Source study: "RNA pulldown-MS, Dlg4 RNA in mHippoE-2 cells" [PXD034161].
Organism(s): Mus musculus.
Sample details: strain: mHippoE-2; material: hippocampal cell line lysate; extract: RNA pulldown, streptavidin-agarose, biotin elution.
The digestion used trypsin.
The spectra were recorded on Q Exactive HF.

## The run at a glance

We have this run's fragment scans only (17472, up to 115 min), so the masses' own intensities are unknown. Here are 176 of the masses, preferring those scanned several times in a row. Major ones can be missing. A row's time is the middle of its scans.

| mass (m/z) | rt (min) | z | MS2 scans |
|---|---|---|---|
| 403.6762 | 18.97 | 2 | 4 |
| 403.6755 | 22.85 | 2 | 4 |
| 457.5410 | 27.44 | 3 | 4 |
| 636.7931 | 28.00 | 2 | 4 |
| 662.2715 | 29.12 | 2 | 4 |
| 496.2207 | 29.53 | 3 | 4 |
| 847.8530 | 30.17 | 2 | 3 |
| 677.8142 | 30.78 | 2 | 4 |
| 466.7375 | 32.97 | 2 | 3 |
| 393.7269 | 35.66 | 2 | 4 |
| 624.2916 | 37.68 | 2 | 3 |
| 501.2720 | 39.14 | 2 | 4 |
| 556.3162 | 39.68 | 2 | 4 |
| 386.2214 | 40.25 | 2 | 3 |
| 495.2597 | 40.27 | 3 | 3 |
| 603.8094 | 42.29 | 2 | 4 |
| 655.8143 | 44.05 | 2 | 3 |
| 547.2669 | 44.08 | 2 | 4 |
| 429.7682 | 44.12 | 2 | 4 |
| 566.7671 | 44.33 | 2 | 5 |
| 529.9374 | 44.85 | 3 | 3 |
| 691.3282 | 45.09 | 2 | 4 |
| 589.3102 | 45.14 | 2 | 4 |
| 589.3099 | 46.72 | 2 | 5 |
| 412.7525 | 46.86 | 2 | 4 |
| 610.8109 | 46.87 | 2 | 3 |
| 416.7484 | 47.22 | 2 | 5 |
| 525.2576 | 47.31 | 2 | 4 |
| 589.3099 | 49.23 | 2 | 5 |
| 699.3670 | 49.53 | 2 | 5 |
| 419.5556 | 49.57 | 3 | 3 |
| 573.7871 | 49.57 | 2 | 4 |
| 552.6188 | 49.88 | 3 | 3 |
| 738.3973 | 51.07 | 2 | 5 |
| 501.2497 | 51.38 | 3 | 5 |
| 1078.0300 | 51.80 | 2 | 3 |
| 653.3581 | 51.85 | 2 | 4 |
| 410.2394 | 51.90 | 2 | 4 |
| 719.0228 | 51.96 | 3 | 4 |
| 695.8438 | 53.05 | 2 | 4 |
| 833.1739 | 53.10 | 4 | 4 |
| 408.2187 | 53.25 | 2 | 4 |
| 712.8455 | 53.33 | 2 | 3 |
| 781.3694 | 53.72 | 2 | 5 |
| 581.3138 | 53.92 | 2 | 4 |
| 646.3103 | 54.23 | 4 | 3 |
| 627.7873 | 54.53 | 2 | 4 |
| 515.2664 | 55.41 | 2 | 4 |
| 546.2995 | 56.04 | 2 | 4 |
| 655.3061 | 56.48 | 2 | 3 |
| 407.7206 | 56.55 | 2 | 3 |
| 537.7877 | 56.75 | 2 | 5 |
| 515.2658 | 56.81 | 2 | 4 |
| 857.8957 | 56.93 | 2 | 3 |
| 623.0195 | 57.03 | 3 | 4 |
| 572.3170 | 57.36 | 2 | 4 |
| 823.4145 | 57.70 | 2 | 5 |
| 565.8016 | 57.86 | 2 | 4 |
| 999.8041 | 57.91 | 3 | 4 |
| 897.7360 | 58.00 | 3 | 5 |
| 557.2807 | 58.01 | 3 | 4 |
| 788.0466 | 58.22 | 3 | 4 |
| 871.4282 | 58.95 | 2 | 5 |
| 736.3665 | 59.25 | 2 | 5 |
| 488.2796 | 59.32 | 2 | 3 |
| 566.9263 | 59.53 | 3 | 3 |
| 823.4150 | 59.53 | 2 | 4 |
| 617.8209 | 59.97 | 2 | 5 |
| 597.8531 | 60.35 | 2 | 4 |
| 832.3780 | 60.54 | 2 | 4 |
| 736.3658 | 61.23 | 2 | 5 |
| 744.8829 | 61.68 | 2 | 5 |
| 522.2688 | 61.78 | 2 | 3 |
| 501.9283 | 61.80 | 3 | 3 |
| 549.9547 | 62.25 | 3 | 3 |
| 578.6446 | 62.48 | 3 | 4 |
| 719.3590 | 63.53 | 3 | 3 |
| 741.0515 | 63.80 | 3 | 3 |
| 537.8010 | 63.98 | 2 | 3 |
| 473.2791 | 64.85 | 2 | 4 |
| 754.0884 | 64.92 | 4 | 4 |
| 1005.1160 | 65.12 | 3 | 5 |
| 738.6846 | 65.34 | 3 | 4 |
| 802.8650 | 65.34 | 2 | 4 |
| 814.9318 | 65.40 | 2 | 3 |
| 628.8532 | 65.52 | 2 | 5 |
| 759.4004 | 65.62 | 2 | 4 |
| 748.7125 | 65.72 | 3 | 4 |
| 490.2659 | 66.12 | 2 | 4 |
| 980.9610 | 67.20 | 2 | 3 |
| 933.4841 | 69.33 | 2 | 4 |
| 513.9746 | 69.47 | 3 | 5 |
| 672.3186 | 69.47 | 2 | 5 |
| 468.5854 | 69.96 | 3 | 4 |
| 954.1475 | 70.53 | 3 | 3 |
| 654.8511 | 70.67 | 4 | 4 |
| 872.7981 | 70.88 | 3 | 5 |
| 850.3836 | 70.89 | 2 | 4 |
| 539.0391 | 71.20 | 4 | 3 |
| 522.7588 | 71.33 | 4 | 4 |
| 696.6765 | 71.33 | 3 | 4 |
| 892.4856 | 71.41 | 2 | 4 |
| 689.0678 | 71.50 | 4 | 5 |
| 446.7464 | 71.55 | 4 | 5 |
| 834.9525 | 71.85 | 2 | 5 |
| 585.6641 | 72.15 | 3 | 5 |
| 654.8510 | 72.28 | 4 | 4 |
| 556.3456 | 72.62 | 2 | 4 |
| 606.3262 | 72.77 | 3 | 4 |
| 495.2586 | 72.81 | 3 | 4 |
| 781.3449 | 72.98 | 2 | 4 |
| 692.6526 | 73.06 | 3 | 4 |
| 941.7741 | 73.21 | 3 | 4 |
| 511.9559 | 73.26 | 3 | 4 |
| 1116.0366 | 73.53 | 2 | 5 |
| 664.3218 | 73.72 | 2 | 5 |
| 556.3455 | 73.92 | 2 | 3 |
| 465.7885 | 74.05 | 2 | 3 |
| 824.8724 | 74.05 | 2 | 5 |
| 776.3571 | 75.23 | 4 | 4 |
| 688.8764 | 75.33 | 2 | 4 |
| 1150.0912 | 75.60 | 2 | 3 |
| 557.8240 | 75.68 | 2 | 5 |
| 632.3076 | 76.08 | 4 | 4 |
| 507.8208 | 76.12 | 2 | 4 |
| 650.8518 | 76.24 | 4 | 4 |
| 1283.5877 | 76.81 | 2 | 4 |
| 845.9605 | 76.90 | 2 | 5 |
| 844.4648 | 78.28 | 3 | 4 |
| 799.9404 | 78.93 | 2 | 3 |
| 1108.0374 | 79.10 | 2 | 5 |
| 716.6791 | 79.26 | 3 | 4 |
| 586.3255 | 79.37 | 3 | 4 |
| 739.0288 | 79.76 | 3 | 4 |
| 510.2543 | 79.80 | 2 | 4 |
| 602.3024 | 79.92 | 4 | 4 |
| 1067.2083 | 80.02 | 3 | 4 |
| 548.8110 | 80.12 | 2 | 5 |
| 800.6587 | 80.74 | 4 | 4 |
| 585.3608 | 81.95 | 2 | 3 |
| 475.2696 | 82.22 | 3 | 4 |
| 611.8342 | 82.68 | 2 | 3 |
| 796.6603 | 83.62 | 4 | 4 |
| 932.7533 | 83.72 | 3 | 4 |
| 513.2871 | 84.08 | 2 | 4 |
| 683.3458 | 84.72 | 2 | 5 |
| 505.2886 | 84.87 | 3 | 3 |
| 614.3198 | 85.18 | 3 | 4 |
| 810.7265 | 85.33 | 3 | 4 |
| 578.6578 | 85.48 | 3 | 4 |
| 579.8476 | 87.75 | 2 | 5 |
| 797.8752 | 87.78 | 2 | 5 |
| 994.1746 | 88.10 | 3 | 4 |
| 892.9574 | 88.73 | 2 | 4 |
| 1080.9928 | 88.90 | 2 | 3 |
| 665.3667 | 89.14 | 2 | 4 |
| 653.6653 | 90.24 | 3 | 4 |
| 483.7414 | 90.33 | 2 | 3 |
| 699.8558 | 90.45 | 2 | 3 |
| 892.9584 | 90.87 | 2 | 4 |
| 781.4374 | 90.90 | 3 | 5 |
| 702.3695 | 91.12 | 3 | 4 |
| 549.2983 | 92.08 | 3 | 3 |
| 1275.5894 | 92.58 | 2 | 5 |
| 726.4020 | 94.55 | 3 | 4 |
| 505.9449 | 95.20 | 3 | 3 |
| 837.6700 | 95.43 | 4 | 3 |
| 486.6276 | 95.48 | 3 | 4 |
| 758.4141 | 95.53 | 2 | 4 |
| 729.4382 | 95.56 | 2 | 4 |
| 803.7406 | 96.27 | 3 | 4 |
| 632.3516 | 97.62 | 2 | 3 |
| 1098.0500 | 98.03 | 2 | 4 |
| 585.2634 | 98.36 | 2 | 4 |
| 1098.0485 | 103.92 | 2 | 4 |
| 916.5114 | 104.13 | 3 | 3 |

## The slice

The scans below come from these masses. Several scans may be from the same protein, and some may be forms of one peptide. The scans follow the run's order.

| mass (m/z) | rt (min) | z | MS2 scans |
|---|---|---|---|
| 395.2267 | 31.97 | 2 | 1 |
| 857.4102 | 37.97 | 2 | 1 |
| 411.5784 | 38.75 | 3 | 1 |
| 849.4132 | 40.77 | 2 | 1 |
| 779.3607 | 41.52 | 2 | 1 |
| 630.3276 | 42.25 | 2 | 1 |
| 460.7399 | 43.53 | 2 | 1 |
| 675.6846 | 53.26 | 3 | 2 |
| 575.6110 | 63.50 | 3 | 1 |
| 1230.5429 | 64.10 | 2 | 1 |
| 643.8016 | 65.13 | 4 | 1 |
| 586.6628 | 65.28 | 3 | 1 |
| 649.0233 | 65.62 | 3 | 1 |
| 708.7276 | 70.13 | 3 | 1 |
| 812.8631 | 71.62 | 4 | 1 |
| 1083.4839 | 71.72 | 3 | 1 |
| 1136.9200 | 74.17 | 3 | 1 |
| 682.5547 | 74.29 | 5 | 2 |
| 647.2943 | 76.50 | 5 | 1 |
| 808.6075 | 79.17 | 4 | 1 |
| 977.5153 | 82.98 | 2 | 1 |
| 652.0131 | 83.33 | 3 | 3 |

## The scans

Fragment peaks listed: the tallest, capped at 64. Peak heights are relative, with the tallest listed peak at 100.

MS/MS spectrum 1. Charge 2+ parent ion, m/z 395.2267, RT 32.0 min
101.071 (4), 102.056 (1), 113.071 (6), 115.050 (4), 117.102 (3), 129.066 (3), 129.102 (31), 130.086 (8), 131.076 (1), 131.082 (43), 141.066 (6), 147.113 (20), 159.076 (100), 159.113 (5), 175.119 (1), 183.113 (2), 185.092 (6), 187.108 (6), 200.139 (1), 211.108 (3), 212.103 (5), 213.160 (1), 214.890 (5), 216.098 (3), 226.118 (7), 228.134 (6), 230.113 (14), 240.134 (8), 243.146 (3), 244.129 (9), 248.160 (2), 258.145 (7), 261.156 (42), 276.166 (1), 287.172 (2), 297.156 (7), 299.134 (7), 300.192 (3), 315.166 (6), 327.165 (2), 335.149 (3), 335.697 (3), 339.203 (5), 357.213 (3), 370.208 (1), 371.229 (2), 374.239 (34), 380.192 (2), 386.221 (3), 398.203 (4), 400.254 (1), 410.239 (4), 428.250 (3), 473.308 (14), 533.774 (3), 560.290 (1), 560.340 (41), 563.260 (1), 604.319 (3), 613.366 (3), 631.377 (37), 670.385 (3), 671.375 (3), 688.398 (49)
What each peak is: int. GA-CO (101.071), int. GA (129.066), y1-H2O (129.102), y1-NH3 (130.086), a2 (131.082), b2-H2O (141.066), y1 (147.113), b2 (159.076), int. SV-CO (159.113), int. SV (187.108), int. LN-CO (200.139), b3-H2O (212.103), int. VL (213.160), int. GAS (216.098), int. LN (228.134), b3 (230.113), int. ASV-H2O (240.134), y2-H2O (243.146), y2-NH3 (244.129), int. ASV (258.145), y2 (261.156), b4-H2O (299.134), int. SVL (300.192), int. GASV (315.166), y7-H2O^2 (335.697), y3-NH3 (357.213), int. ASVL (371.229), y3 (374.239), p-H2O^2 (386.221), b5-H2O (398.203), y4 (473.308), y5 (560.340), y6-H2O (613.366), y6 (631.377), y7-H2O (670.385), y7-NH3 (671.375), y7 (688.398)
Top hit: TGASVLNK, high, 99%

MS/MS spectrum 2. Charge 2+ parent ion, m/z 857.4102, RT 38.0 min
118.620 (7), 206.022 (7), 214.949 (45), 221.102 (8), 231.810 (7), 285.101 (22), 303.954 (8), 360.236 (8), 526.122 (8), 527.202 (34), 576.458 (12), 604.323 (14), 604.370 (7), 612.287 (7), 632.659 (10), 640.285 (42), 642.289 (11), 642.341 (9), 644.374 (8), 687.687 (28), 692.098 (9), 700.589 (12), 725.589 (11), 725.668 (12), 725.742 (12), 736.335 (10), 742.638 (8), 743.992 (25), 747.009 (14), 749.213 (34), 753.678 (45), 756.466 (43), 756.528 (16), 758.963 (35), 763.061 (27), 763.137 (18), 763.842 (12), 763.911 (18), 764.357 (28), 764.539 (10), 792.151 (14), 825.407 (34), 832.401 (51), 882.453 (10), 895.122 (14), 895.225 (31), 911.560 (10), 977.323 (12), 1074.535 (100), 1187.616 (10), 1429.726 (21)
What each peak is: b2-CH4SO (221.102), b2 (285.101), y3 (360.236), b4 (527.202), a5 (612.287), b5 (640.285), y6 (736.335), p-CH4SO^2 (825.407), y7-NH3 (832.401), y9 (1074.535), y10 (1187.616), y12 (1429.726)
Top hit: M[Oxidation]HNQIPQITC[Carbamidomethyl]DGKR, fairly high, 90%

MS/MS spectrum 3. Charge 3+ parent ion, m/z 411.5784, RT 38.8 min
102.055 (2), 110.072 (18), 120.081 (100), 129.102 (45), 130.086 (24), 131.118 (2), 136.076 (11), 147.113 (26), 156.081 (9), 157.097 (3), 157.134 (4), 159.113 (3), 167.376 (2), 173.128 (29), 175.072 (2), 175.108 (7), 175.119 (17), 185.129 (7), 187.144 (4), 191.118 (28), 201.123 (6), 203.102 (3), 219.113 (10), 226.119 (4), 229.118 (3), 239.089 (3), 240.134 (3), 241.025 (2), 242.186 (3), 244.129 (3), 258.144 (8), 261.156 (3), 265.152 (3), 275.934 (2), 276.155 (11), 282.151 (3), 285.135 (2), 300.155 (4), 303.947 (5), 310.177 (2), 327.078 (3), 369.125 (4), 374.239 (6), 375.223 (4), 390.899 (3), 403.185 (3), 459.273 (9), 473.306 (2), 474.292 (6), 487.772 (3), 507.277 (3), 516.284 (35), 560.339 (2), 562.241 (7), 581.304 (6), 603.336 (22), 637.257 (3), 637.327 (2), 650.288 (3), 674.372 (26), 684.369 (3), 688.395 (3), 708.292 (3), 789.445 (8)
Against scan 1, the neutral mass is about 443.27 Da heavier. Recurring here: that scan's y1, y2, y3, y4, y5 and y7.
What each peak is: y1-H2O (129.102), y1-NH3 (130.086), y1 (147.113), a2 (175.108), b2 (203.102), y2-NH3 (244.129), y2 (261.156), y3 (374.239), y9^2 (459.273), y4 (473.306), y5 (560.339), y7 (688.395), y8 (789.445)
Top hit: TTIKTGASVLNK, high, 99%

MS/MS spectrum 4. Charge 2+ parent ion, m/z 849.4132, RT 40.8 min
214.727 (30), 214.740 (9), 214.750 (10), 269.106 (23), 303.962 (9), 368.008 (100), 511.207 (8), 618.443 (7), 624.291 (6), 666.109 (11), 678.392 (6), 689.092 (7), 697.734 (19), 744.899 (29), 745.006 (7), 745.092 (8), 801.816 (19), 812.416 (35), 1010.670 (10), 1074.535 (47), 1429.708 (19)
Compared with scan 2, the neutral mass is about 15.99 Da lighter. Shared peaks include scan 2's y9 and y12. Moved by the same mass: scan 2's b2 to 269.106, b4 to 511.207, b5 to 624.291.
What each peak is: b2 (269.106), b4 (511.207), b5 (624.291), y9 (1074.535), y12 (1429.708)
Top hit: MHNQIPQITC[Carbamidomethyl]DGKR, low, 60%

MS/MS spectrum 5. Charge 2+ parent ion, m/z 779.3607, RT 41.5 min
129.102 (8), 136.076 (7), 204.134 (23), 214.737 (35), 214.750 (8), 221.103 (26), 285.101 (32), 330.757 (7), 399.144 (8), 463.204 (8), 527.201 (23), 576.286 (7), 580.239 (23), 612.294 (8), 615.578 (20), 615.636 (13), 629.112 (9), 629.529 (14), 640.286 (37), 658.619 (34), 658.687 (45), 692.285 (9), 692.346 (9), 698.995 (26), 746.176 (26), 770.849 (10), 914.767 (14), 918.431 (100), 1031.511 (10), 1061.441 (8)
Relative to scan 2, the neutral mass is about 156.10 Da lighter. Shared peaks include scan 2's b2, b4 and b5. Shifted by that mass: scan 2's y3 to 204.134 (y2 here), y6 to 580.239 (y5 here), y9 to 918.431 (y8 here), y10 to 1031.511 (y9 here).
What each peak is: y1-H2O (129.102), y2 (204.134), b2-CH4SO (221.103), b2 (285.101), b3 (399.144), b4-CH4SO (463.204), b4 (527.201), b5-CH4SO (576.286), y5 (580.239), a5 (612.294), b5 (640.286), p-NH3^2 (770.849), y8 (918.431), y9 (1031.511)
Top hit: M[Oxidation]HNQIPQITC[Carbamidomethyl]DGK, high, 99%

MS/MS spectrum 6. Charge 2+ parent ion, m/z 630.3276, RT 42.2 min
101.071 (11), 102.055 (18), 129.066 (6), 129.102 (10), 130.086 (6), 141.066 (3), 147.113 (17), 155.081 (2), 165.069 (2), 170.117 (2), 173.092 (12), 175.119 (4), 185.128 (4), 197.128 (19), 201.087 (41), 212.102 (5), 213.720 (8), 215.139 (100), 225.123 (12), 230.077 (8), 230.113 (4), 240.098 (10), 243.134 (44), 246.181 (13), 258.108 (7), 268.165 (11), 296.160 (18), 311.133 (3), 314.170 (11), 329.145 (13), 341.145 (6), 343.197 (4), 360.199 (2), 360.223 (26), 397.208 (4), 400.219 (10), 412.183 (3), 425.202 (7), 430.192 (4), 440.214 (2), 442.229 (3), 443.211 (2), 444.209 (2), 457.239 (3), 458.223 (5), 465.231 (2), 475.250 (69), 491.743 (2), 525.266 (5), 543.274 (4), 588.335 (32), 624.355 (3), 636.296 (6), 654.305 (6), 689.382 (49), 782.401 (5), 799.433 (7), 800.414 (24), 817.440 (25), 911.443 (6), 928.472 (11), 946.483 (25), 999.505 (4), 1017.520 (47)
What each peak is: imm Q (101.071), a1 (102.055), y1-H2O (129.102), y1-NH3 (130.086), y1 (147.113), int. AE-CO (173.092), int. LA (185.128), int. AE (201.087), int. QT-H2O (212.102), a2 (215.139), b2-H2O (225.123), int. N[Deamidated]N (230.077), int. QT (230.113), int. EQ-H2O (240.098), b2 (243.134), y2 (246.181), int. EQ (258.108), b3-H2O (296.160), int. AEQ-H2O (311.133), b3 (314.170), int. AEQ (329.145), y3-NH3 (343.197), y3 (360.223), y7-H2O^2 (400.219), b4-H2O (425.202), int. AEQT (430.192), int. LAEQ (442.229), b4 (443.211), int. TLN[Deamidated]N (444.209), y4-H2O (457.239), y4-NH3 (458.223), y8-NH3^2 (465.231), y4 (475.250), y5 (588.335), b6-H2O (654.305), y6 (689.382), y7-H2O (799.433), y7-NH3 (800.414), y7 (817.440), y8-H2O (928.472), y8 (946.483), y9-H2O (999.505), y9 (1017.520)
Top hit: ELAEQTLN[Deamidated]NVK, high, 98%

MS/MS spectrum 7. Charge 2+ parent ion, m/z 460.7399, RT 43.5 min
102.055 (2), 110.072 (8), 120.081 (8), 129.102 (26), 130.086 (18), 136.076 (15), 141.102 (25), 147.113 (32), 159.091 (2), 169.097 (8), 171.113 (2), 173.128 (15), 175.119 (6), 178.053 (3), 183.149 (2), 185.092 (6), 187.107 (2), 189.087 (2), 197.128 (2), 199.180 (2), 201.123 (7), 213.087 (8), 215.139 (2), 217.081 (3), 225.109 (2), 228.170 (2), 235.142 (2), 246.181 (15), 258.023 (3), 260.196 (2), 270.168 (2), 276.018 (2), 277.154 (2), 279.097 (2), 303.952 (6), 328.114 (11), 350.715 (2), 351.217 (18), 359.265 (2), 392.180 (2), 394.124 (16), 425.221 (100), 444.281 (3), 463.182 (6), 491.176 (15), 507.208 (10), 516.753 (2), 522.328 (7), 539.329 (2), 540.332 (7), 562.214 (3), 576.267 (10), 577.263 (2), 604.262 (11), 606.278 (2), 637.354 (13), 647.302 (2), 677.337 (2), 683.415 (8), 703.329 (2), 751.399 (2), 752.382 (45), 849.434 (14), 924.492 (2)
What each peak is: y1-H2O (129.102), y1-NH3 (130.086), imm Y (136.076), a2 (141.102), y1 (147.113), b2 (169.097), int. PD-CO (185.092), int. PD (213.087), y2-H2O (228.170), y2 (246.181), int. YI (277.154), int. N[Deamidated]Y (279.097), int. PDN[Deamidated] (328.114), y3 (359.265), int. N[Deamidated]YI (392.180), int. DN[Deamidated]Y (394.124), y7^2 (425.221), int. PDN[Deamidated]Y (491.176), int. DN[Deamidated]YI (507.208), y4 (522.328), b5 (562.214), int. PDN[Deamidated]YI (604.262), y5 (637.354), int. PDN[Deamidated]YIV (703.329), y6 (752.382), y7 (849.434)
Top hit: APDN[Deamidated]YIVK, high, 99%

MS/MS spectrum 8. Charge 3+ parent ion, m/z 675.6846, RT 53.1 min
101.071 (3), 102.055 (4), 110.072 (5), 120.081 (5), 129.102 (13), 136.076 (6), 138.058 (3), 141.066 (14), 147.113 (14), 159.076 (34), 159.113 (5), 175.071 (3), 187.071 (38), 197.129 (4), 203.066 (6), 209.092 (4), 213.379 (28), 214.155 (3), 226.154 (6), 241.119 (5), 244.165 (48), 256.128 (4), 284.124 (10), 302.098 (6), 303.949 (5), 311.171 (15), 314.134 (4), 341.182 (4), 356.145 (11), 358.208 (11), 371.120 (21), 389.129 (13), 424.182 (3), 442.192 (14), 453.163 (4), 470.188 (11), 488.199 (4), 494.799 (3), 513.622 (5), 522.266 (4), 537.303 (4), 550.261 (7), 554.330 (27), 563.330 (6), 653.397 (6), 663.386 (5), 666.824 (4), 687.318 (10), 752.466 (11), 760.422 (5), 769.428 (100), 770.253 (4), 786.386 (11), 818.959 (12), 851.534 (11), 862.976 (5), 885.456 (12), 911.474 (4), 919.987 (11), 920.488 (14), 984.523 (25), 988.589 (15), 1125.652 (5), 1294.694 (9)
What each peak is: imm E (102.055), imm H (110.072), y1-H2O (129.102), y1 (147.113), a2 (159.076), int. DS-CO (175.071), b2 (187.071), int. VP (197.129), int. DS (203.066), y2-H2O (226.154), y2 (244.165), b3 (302.098), int. PVN (311.171), int. PDT (314.134), y3-NH3 (341.182), y3 (358.208), b4-H2O (371.120), b4 (389.129), b5-H2O (470.188), b5 (488.199), y9^2 (494.799), y5-NH3 (537.303), int. PDTVH (550.261), y5 (554.330), y10^2 (563.330), y6 (653.397), y12^2 (663.386), int. PDTVHH (687.318), y7 (752.466), y14-H2O^2 (760.422), y14^2 (769.428), y15^2 (818.959), y8 (851.534), y17-NH3^2 (911.474), y17^2 (919.987), y17^2 13C (920.488), y9 (988.589), y10 (1125.652)
Top hit: GEDSVPDTVHHVVVPVNPK, high, 99%

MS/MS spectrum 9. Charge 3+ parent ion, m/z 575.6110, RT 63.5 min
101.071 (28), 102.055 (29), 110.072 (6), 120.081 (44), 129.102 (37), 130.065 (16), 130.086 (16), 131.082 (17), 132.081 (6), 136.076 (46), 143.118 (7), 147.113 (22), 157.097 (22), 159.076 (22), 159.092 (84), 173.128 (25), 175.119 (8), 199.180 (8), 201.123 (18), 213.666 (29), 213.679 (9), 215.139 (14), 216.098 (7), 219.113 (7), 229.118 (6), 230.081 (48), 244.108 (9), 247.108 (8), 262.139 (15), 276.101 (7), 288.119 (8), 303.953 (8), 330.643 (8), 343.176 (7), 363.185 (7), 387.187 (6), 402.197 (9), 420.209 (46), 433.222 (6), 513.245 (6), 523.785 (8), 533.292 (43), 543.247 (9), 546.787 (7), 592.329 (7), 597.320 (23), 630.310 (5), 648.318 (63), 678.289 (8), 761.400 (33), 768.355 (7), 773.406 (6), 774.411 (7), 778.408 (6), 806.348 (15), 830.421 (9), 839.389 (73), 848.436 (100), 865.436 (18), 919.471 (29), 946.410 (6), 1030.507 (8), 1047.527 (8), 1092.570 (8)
What each peak is: imm Q (101.071), a2 (129.102), y1-NH3 (130.086), int. AS-CO (131.082), y1 (147.113), b2 (157.097), int. AS (159.076), imm W (159.092), int. SL-CO (173.128), int. SL (201.123), int. LD (229.118), int. GW (244.108), y2 (262.139), int. M[Oxidation]Q (276.101), b3 (343.176), y3 (363.185), int. ASLD (387.187), y4-H2O (402.197), y4 (420.209), b5-H2O (513.245), y5 (533.292), y6-H2O (630.310), y6 (648.318), b6 (678.289), y7 (761.400), b7 (806.348), y8-H2O (830.421), y8 (848.436), y9 (919.471), b9-H2O (946.410), y10-NH3 (1030.507), y10 (1047.527)
Top hit: VGWSTM[Oxidation]QASLDLGTDK, high, 99%

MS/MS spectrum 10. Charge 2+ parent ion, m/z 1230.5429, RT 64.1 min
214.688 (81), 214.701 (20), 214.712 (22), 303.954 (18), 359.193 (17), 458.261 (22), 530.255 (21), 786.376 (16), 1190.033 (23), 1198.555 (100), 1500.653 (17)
What each peak is: y3 (359.193), b4 (458.261), y6 (530.255), y8 (786.376), y13 (1500.653)
Top hit: TKIDC[Carbamidomethyl]DNLEQYFM[Oxidation]QQGGGPDK, fairly high, 90%

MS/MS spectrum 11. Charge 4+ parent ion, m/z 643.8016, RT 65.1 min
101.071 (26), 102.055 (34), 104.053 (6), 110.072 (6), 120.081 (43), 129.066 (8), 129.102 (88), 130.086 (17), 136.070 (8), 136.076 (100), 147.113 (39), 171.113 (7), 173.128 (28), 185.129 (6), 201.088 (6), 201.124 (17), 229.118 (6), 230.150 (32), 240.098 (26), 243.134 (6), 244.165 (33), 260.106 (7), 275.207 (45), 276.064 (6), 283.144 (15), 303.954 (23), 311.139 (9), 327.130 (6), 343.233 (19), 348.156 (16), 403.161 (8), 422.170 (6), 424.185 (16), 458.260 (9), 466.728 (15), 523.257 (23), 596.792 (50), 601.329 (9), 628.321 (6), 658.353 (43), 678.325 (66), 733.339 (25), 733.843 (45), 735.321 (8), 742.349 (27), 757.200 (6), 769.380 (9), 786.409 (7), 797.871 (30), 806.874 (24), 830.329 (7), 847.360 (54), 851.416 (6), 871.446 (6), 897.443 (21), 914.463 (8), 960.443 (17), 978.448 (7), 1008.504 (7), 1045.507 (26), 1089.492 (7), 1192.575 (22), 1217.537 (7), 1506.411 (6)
What each peak is: imm Q (101.071), imm E (102.055), imm M (104.053), imm F (120.081), y1-H2O (129.102), y1-NH3 (130.086), imm Y (136.076), y1 (147.113), int. ID-CO (201.124), int. ID (229.118), b2 (230.150), int. LE (243.134), int. MQ (260.106), y2 (275.207), int. DC[Carbamidomethyl] (276.064), int. YF-CO (283.144), int. YF (311.139), int. GGPD (327.130), b3 (343.233), b7^2 (424.185), b4 (458.260), y10^2 (523.257), y11^2 (596.792), y6 (601.329), y7 (658.353), y12^2 (678.325), y13-NH3^2 (733.843), y13^2 (742.349), y8-NH3 (769.380), y8 (786.409), y14-H2O^2 (797.871), y14^2 (806.874), b7-NH3 (830.329), b7 (847.360), y9-NH3 (897.443), y9 (914.463), b8 (960.443), y10 (1045.507), b9 (1089.492), y11 (1192.575), b10 (1217.537)
Top hit: TKIDC[Carbamidomethyl]DNLEQYFMQQGGGPDKK, high, 99%

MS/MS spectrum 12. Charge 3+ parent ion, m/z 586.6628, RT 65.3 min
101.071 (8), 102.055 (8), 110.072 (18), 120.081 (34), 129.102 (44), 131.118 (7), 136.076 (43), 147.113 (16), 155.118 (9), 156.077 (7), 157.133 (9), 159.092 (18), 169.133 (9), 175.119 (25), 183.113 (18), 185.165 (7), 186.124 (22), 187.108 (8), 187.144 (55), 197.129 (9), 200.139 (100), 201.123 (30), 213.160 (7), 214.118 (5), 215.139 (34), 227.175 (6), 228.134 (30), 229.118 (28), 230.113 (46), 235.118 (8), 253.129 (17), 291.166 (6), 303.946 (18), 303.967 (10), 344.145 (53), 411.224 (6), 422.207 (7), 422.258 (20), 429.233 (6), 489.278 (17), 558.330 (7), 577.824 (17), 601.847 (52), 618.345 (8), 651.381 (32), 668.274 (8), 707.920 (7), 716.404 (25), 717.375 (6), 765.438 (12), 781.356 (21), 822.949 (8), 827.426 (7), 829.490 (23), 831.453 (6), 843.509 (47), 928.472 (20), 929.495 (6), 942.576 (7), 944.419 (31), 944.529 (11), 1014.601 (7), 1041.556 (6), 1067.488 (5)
What each peak is: imm Q (101.071), y1 (175.119), a2 (201.123), b2 (229.118), b3 (344.145), y4 (489.278), y10^2 (558.330), y11^2 (601.847), y12^2 (651.381), y13^2 (707.920), y6 (716.404), y14^2 (765.438), y15^2 (822.949), y7 (829.490), b9 (929.495), y9 (1014.601)
Top hit: LDDLVSTGKLNLSQVR, high, 99%
Another precursor seems to contribute: NIYLMDMSGK, 2+, precursor 586.28. Ions: y1 (147.113), b2 (228.134), y3 (291.166), y4 (422.207), y6 (668.274), y7 (781.356), y8 (944.419)

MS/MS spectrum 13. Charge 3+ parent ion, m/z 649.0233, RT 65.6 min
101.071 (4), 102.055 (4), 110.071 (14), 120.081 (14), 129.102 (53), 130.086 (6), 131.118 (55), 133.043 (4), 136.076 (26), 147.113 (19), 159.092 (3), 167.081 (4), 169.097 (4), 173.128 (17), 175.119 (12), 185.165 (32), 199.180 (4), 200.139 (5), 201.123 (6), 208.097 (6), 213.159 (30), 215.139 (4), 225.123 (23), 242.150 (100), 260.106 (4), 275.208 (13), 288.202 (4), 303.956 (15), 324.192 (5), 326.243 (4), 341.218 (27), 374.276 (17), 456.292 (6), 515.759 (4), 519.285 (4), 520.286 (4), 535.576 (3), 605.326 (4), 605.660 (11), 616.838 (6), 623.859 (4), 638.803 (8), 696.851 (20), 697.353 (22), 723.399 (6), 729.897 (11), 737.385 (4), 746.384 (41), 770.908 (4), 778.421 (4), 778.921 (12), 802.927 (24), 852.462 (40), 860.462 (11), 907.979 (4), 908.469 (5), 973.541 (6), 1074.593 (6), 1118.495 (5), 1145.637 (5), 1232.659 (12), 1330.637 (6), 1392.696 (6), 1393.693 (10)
What each peak is: imm Q (101.071), imm H (110.071), imm F (120.081), y1-H2O (129.102), y1-NH3 (130.086), imm C(cam) (133.043), y1 (147.113), int. VI-CO (185.165), int. VI (213.159), int. TL (215.139), b2-NH3 (225.123), b2 (242.150), int. VC[Carbamidomethyl] (260.106), y2 (275.208), b3-NH3 (324.192), b3 (341.218), y3 (374.276), y11^2 (616.838), y12^2 (696.851), y12^2 13C (697.353), y6 (723.399), y13-H2O^2 (737.385), y13^2 (746.384), y14^2 (802.927), y15^2 (852.462), y7 (860.462), y16-NH3^2 (907.979), y8 (973.541), y9 (1074.593), y10 (1145.637), y11 (1232.659), y12 (1392.696)
Top hit: LQVIVC[Carbamidomethyl]SATLHSFDVKK, high, 99%

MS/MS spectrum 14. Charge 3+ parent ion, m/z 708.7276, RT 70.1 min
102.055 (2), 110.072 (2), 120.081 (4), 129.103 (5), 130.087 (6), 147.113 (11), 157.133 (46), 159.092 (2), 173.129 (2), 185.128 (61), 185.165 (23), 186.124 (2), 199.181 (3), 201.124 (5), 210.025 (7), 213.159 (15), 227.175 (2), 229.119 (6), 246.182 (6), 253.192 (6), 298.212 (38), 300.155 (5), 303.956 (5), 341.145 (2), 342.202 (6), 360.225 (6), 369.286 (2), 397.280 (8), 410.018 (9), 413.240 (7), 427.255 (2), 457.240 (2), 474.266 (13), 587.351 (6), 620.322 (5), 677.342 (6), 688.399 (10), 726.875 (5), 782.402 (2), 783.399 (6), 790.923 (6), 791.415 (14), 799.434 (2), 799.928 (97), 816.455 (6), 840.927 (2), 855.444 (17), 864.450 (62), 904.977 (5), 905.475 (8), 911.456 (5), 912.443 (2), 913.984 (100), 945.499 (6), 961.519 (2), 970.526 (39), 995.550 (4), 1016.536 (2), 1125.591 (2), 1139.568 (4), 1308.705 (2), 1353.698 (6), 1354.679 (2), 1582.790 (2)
Compared with scan 6, this peptide measures about 864.52 Da heavier. Recurring here: scan 6's y1, y2 and y3.
What each peak is: imm E (102.055), y1-H2O (129.103), y1-NH3 (130.087), y1 (147.113), a2 (157.133), b2 (185.128), int. IV-CO (185.165), int. LI-CO (199.181), int. VE-CO (201.124), int. IV (213.159), int. LI (227.175), int. VE (229.119), y2 (246.182), b3 (298.212), int. IVE (342.202), y3 (360.225), a4 (369.286), b4 (397.280), y4-NH3 (457.240), y4 (474.266), y5 (587.351), y6 (688.399), y14-H2O^2 (790.923), y14-NH3^2 (791.415), y7-NH3 (799.434), y14^2 (799.928), y7 (816.455), y15-H2O^2 (855.444), y15^2 (864.450), y16-H2O^2 (904.977), y16-NH3^2 (905.475), y16^2 (913.984), y8 (945.499), y17-H2O^2 (961.519), y17^2 (970.526), b9 (995.550), y9 (1016.536), b12 (1308.705)
Top hit: ALIVEPSRELAEQTLNNVK, high, 99%

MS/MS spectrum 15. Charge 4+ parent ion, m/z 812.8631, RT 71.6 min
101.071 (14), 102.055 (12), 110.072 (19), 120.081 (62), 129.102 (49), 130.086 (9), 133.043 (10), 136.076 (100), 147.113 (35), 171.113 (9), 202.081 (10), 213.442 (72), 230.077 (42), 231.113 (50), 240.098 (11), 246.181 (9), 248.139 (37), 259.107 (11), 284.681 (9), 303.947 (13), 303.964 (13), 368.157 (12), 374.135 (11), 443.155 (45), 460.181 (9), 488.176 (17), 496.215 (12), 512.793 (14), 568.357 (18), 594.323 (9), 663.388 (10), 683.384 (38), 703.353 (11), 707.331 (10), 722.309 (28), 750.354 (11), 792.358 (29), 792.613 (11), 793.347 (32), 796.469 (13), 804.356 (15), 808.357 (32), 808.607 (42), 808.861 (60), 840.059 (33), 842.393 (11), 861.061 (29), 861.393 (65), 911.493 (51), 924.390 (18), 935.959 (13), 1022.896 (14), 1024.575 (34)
What each peak is: a1 (101.071), imm E (102.055), imm H (110.072), imm F (120.081), y1-H2O (129.102), y1-NH3 (130.086), imm C(cam) (133.043), imm Y (136.076), y1 (147.113), int. IG (171.113), int. DN-CO (202.081), int. DN (230.077), y2 (246.181), a2 (248.139), b2-NH3 (259.107), y5^2 (284.681), b3-NH3 (374.135), b4-NH3 (488.176), y9^2 (512.793), y5 (568.357), y10^2 (594.323), y6 (683.384), y7 (796.469), p-H2O^4 (808.357), p-NH3^4 (808.607), p-NH3^4 13C (808.861), y22^3 (861.061), y22^3 13C (861.393), y8 (911.493), y16^2 (935.959), b17-NH3^2 (1022.896), y9 (1024.575)
Top hit: QFDNYGEEFTM[Oxidation]HDTIGC[Carbamidomethyl]YLDIDKGHVK, fairly high, 90%

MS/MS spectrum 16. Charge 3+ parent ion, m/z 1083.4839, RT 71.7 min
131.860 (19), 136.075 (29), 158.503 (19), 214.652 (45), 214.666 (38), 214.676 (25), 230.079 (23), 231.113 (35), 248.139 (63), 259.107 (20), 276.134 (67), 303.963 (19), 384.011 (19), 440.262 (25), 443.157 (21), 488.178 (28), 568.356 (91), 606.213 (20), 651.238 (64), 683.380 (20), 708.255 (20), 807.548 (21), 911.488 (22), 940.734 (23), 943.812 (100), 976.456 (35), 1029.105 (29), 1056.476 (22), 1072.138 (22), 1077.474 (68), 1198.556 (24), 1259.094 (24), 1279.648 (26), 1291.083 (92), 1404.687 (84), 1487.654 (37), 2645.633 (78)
The same neutral mass as scan 15, at another charge and at about the same time. Shared peaks include that scan's y5, y6 and y8.
What each peak is: imm Y (136.075), a2 (248.139), b2-NH3 (259.107), b2 (276.134), y4 (440.262), b4-NH3 (488.178), y5 (568.356), b5-NH3 (651.238), y6 (683.380), b6-NH3 (708.255), y8 (911.488), p-H2O^3 (1077.474), y22^2 (1291.083), y12 (1404.687)
Top hit: QFDNYGEEFTM[Oxidation]HDTIGC[Carbamidomethyl]YLDIDKGHVK, fairly high, 90%

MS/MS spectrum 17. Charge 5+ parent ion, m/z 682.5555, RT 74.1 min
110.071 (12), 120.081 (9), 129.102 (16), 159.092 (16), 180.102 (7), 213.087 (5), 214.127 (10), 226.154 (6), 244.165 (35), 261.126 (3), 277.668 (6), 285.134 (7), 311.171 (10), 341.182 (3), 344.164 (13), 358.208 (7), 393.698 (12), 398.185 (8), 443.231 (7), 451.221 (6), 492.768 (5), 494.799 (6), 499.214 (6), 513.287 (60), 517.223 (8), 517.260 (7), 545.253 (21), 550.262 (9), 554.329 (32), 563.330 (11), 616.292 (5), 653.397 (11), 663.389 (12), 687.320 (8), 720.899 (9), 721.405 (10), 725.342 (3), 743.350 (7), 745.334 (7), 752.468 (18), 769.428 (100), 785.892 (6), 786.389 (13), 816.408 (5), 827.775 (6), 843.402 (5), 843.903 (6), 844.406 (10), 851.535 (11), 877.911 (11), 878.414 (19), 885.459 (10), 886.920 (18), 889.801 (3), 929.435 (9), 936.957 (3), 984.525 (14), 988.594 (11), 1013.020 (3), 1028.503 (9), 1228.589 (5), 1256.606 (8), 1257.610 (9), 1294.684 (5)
Relative to scan 8, the neutral mass is about 1383.71 Da heavier. Shared peaks include that scan's y6, y7, y8, y9, y9^2, y10^2, y12^2 and y14^2.
What each peak is: imm H (110.071), imm F (120.081), y1-H2O (129.102), imm W (159.092), int. PD (213.087), y2-H2O (226.154), y2 (244.165), b2 (261.126), y5^2 (277.668), int. HF (285.134), int. PVN (311.171), y3-NH3 (341.182), y3 (358.208), b3 (398.185), y9^2 (494.799), y14^3 (513.287), a4 (517.260), b4 (545.253), int. PDTVH (550.262), y5 (554.329), y10^2 (563.330), y6 (653.397), y12^2 (663.389), int. PDTVHH (687.320), y13^2 (720.899), y13^2 13C (721.405), b6-H2O (725.342), b6 (743.350), y7 (752.468), y14^2 (769.428), b13^2 (785.892), b14^2 (843.402), b14^2 13C (843.903), b14^2 13C2 (844.406), y8 (851.535), b15-H2O^2 (877.911), b15-NH3^2 (878.414), b15^2 (886.920), b7 (929.435), y9 (988.594), y19^2 (1013.020), b8 (1028.503), b10 (1256.606), b10 13C (1257.610)
Top hit: IM[Oxidation]HFPTWVDLKGEDSVPDTVHHVVVPVNPK, high, 99%

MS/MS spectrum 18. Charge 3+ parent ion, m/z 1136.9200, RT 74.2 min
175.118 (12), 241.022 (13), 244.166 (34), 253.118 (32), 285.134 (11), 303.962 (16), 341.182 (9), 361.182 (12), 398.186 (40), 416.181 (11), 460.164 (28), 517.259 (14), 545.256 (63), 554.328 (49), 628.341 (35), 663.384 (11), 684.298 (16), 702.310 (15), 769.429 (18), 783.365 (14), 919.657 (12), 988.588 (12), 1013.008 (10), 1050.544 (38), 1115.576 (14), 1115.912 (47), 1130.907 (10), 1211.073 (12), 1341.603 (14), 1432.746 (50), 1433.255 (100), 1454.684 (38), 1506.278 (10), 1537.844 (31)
The same neutral mass as scan 17, at another charge and at about the same time. The peaks in common include scan 17's b3, b4, y2, y5, y9, y12^2, y14^2 and y19^2.
What each peak is: y2 (244.166), int. HF (285.134), y3-NH3 (341.182), b3 (398.186), a4 (517.259), b4 (545.256), y5 (554.328), y12^2 (663.384), y14^2 (769.429), y9 (988.588), y19^2 (1013.008), p-CH4SO^3 (1115.576), p-CH4SO^3 13C (1115.912), p-H2O^3 (1130.907), b21^2 (1211.073), y26^2 (1432.746), y26^2 13C (1433.255), y27^2 (1506.278), y14 (1537.844)
Top hit: IM[Oxidation]HFPTWVDLKGEDSVPDTVHHVVVPVNPK, fairly high, 90%

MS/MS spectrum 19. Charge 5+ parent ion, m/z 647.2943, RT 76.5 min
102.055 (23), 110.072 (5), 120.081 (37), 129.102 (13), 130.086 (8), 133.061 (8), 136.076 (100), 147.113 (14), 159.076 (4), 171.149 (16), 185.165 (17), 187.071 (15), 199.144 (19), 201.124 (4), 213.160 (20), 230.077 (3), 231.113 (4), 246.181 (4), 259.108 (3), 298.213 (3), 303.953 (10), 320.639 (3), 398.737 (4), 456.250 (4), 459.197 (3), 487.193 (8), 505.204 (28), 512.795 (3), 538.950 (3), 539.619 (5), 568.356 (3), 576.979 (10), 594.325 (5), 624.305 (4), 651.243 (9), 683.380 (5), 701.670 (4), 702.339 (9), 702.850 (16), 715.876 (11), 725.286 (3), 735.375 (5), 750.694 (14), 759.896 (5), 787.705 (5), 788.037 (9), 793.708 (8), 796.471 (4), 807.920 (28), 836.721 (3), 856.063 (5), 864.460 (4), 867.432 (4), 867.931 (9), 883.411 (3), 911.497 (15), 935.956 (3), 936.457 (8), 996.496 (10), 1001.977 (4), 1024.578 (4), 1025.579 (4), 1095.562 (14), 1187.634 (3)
Relative to scan 15, the neutral mass is about 15.99 Da lighter. The peaks in common include that scan's y5, y6, y7, y8, y9, y9^2, y10^2 and y16^2.
What each peak is: imm E (102.055), imm H (110.072), imm F (120.081), y1-H2O (129.102), y1-NH3 (130.086), imm Y (136.076), y1 (147.113), int. GE-CO (159.076), int. GE (187.071), int. DN (230.077), y2 (246.181), b2-NH3 (259.108), y7^2 (398.737), y8^2 (456.250), b4-H2O (487.193), b4 (505.204), y9^2 (512.795), y5 (568.356), y10^2 (594.325), y16^3 (624.305), b5-NH3 (651.243), y6 (683.380), y18^3 (701.670), y12^2 (702.850), b6 (725.286), y19^3 (750.694), y20^3 (793.708), y7 (796.471), y21^3 (836.721), y15^2 (867.432), y15^2 13C (867.931), y8 (911.497), y16^2 (935.956), y9 (1024.578), y9 13C (1025.579), y10 (1187.634)
Top hit: QFDNYGEEFTMHDTIGC[Carbamidomethyl]YLDIDKGHVK, high, 99%

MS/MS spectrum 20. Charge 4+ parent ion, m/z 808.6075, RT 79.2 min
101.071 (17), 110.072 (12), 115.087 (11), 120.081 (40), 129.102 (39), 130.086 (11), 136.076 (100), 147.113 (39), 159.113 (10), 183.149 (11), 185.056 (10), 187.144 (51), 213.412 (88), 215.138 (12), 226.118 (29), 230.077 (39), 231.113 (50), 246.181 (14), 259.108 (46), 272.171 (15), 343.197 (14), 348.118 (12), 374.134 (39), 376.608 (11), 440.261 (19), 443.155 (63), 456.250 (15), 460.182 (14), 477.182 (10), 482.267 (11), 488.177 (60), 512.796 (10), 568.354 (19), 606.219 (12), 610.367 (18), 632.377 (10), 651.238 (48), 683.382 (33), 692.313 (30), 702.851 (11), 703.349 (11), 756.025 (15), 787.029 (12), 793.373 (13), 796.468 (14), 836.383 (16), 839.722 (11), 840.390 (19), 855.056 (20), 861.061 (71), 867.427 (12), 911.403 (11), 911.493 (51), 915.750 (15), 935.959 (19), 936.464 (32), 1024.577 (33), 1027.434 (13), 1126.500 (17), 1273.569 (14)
Against scan 15, the neutral mass is about 17.02 Da lighter. Recurring here: that scan's y5, y6, y7, y8, y9, y9^2, y16^2 and y22^3.
What each peak is: imm Q (101.071), imm H (110.072), imm F (120.081), y1-H2O (129.102), y1-NH3 (130.086), imm Y (136.076), y1 (147.113), int. TI-CO (187.144), int. TI (215.138), int. DN (230.077), a2 (231.113), y2 (246.181), b2 (259.108), b3 (374.134), y4 (440.261), y8^2 (456.250), a4 (460.182), b4 (488.177), y9^2 (512.796), y5 (568.354), b5 (651.238), y6 (683.382), y12^2 (702.851), y12^2 13C (703.349), y19^3 (756.025), y7 (796.468), y22^3 (861.061), y15^2 (867.427), y8 (911.493), y16^2 (935.959), y16^2 13C (936.464), y9 (1024.577)
Top hit: [Gln->pyro-Glu]-QFDNYGEEFTM[Oxidation]HDTIGC[Carbamidomethyl]YLDIDKGHVK, high, 99%

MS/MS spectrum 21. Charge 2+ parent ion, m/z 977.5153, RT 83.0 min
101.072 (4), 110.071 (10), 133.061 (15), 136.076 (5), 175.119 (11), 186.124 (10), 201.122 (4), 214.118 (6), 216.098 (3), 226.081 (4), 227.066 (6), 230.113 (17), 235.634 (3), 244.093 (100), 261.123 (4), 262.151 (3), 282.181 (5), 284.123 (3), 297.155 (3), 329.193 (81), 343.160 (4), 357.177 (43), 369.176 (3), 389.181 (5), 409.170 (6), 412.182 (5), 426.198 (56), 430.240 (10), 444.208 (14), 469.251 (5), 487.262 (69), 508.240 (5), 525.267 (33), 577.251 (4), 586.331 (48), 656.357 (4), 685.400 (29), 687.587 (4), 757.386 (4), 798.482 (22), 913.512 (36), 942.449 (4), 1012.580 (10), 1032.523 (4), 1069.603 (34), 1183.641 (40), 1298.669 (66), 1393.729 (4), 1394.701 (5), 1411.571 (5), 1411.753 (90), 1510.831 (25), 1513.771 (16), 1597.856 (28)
What each peak is: imm Q (101.072), y1 (175.119), int. LS (201.122), a2 (216.098), b2-H2O (226.081), b2-NH3 (227.066), b2 (244.093), y3 (329.193), int. LDN (343.160), b3 (357.177), b4-H2O (426.198), y4 (430.240), b4 (444.208), y5-H2O (469.251), y5 (487.262), b5-H2O (525.267), y6 (586.331), b6 (656.357), y7 (685.400), y8 (798.482), y9 (913.512), b9 (942.449), y10 (1012.580), y11 (1069.603), y12 (1183.641), y13 (1298.669), y14 (1411.753), y15 (1510.831), y16 (1597.856)
Top hit: DQLSVLDNGVDIVVGTPGR, high, 99%

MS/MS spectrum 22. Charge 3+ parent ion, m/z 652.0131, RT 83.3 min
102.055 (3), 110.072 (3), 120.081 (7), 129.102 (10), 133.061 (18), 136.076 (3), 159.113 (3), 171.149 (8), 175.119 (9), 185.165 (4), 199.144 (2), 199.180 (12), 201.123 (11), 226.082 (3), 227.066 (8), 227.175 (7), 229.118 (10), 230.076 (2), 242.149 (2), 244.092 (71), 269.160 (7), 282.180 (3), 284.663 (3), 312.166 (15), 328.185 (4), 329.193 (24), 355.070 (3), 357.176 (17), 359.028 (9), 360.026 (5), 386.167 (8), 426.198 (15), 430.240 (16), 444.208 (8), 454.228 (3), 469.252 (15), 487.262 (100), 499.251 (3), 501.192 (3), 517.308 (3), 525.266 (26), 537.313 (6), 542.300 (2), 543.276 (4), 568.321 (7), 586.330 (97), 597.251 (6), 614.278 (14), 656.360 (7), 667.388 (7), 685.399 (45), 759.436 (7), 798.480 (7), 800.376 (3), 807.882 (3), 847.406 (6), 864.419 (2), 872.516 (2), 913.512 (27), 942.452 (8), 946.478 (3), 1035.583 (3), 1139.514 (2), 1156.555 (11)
The same neutral mass as scan 21, at another charge and at about the same time. The peaks in common include scan 21's y1, y3, y4, y5, y6, y7, y8 and y9.
What each peak is: int. VV-CO (171.149), y1 (175.119), int. VV (199.144), int. LS (201.123), b2-H2O (226.082), b2-NH3 (227.066), int. LD (229.118), int. DN (230.076), int. QL (242.149), b2 (244.092), y6-H2O^2 (284.663), y3-NH3 (312.166), int. VLD (328.185), y3 (329.193), b3 (357.176), int. DNGV (386.167), b4-H2O (426.198), y4 (430.240), b4 (444.208), y5-H2O (469.252), y5 (487.262), b5-H2O (525.266), b5 (543.276), y6-H2O (568.321), y6 (586.330), b6 (656.360), y7-H2O (667.388), y7 (685.399), y8 (798.480), y9 (913.512), b9 (942.452), b11-NH3 (1139.514), b11 (1156.555)
Top hit: DQLSVLDNGVDIVVGTPGR, high, 99%

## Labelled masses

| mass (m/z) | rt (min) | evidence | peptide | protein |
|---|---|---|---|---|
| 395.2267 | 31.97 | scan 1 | TGASVLNK | Ddx1 |
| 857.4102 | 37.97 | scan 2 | M[Oxidation]HNQIPQITC[Carbamidomethyl]DGKR | Ddx1 |
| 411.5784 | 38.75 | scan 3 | TTIKTGASVLNK | Ddx1 |
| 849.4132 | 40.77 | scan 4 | MHNQIPQITC[Carbamidomethyl]DGKR (uncertain) | Ddx1, if the peptide is right |
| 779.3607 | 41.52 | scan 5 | M[Oxidation]HNQIPQITC[Carbamidomethyl]DGK | Ddx1 |
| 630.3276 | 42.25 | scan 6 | ELAEQTLN[Deamidated]NVK | Ddx1 |
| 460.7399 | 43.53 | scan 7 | APDN[Deamidated]YIVK | Ddx1 |
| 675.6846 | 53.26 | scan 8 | GEDSVPDTVHHVVVPVNPK | Ddx1 |
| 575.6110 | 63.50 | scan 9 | VGWSTM[Oxidation]QASLDLGTDK | Ddx1 |
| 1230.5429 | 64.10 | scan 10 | TKIDC[Carbamidomethyl]DNLEQYFM[Oxidation]QQGGGPDK | Ddx1 |
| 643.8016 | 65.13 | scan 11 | TKIDC[Carbamidomethyl]DNLEQYFMQQGGGPDKK | Ddx1 |
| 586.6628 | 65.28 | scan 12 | LDDLVSTGKLNLSQVR | Ddx1 |
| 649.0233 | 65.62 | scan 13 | LQVIVC[Carbamidomethyl]SATLHSFDVKK | Ddx1 |
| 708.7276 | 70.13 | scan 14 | ALIVEPSRELAEQTLNNVK | Ddx1 |
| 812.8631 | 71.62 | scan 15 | QFDNYGEEFTM[Oxidation]HDTIGC[Carbamidomethyl]YLDIDKGHVK | Ddx1 |
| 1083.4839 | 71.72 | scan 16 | QFDNYGEEFTM[Oxidation]HDTIGC[Carbamidomethyl]YLDIDKGHVK | Ddx1 |
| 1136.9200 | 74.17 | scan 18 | IM[Oxidation]HFPTWVDLKGEDSVPDTVHHVVVPVNPK | Ddx1 |
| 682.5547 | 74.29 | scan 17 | IM[Oxidation]HFPTWVDLKGEDSVPDTVHHVVVPVNPK | Ddx1 |
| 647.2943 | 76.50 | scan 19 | QFDNYGEEFTMHDTIGC[Carbamidomethyl]YLDIDKGHVK | Ddx1 |
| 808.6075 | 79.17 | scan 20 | [Gln->pyro-Glu]-QFDNYGEEFTM[Oxidation]HDTIGC[Carbamidomethyl]YLDIDKGHVK | Ddx1 |
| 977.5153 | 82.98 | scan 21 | DQLSVLDNGVDIVVGTPGR | Ddx1 |
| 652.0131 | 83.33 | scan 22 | DQLSVLDNGVDIVVGTPGR | Ddx1 |

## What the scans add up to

- Scans 1, 2, 3, 5, 6, 7, 8, 9, 10, 11, 12, 13, 14, 15, 16, 17, 18, 19, 20, 21 and 22: 16 peptides of ATP-dependent RNA helicase DDX1 (Ddx1, Q91VR5). These scans cover residues 79-90, 147-162, 178-204, 261-268, 289-307, 331-365, 387-417, 422-451 and 515-536 of its 740 residues. Scan 4 may belong here too.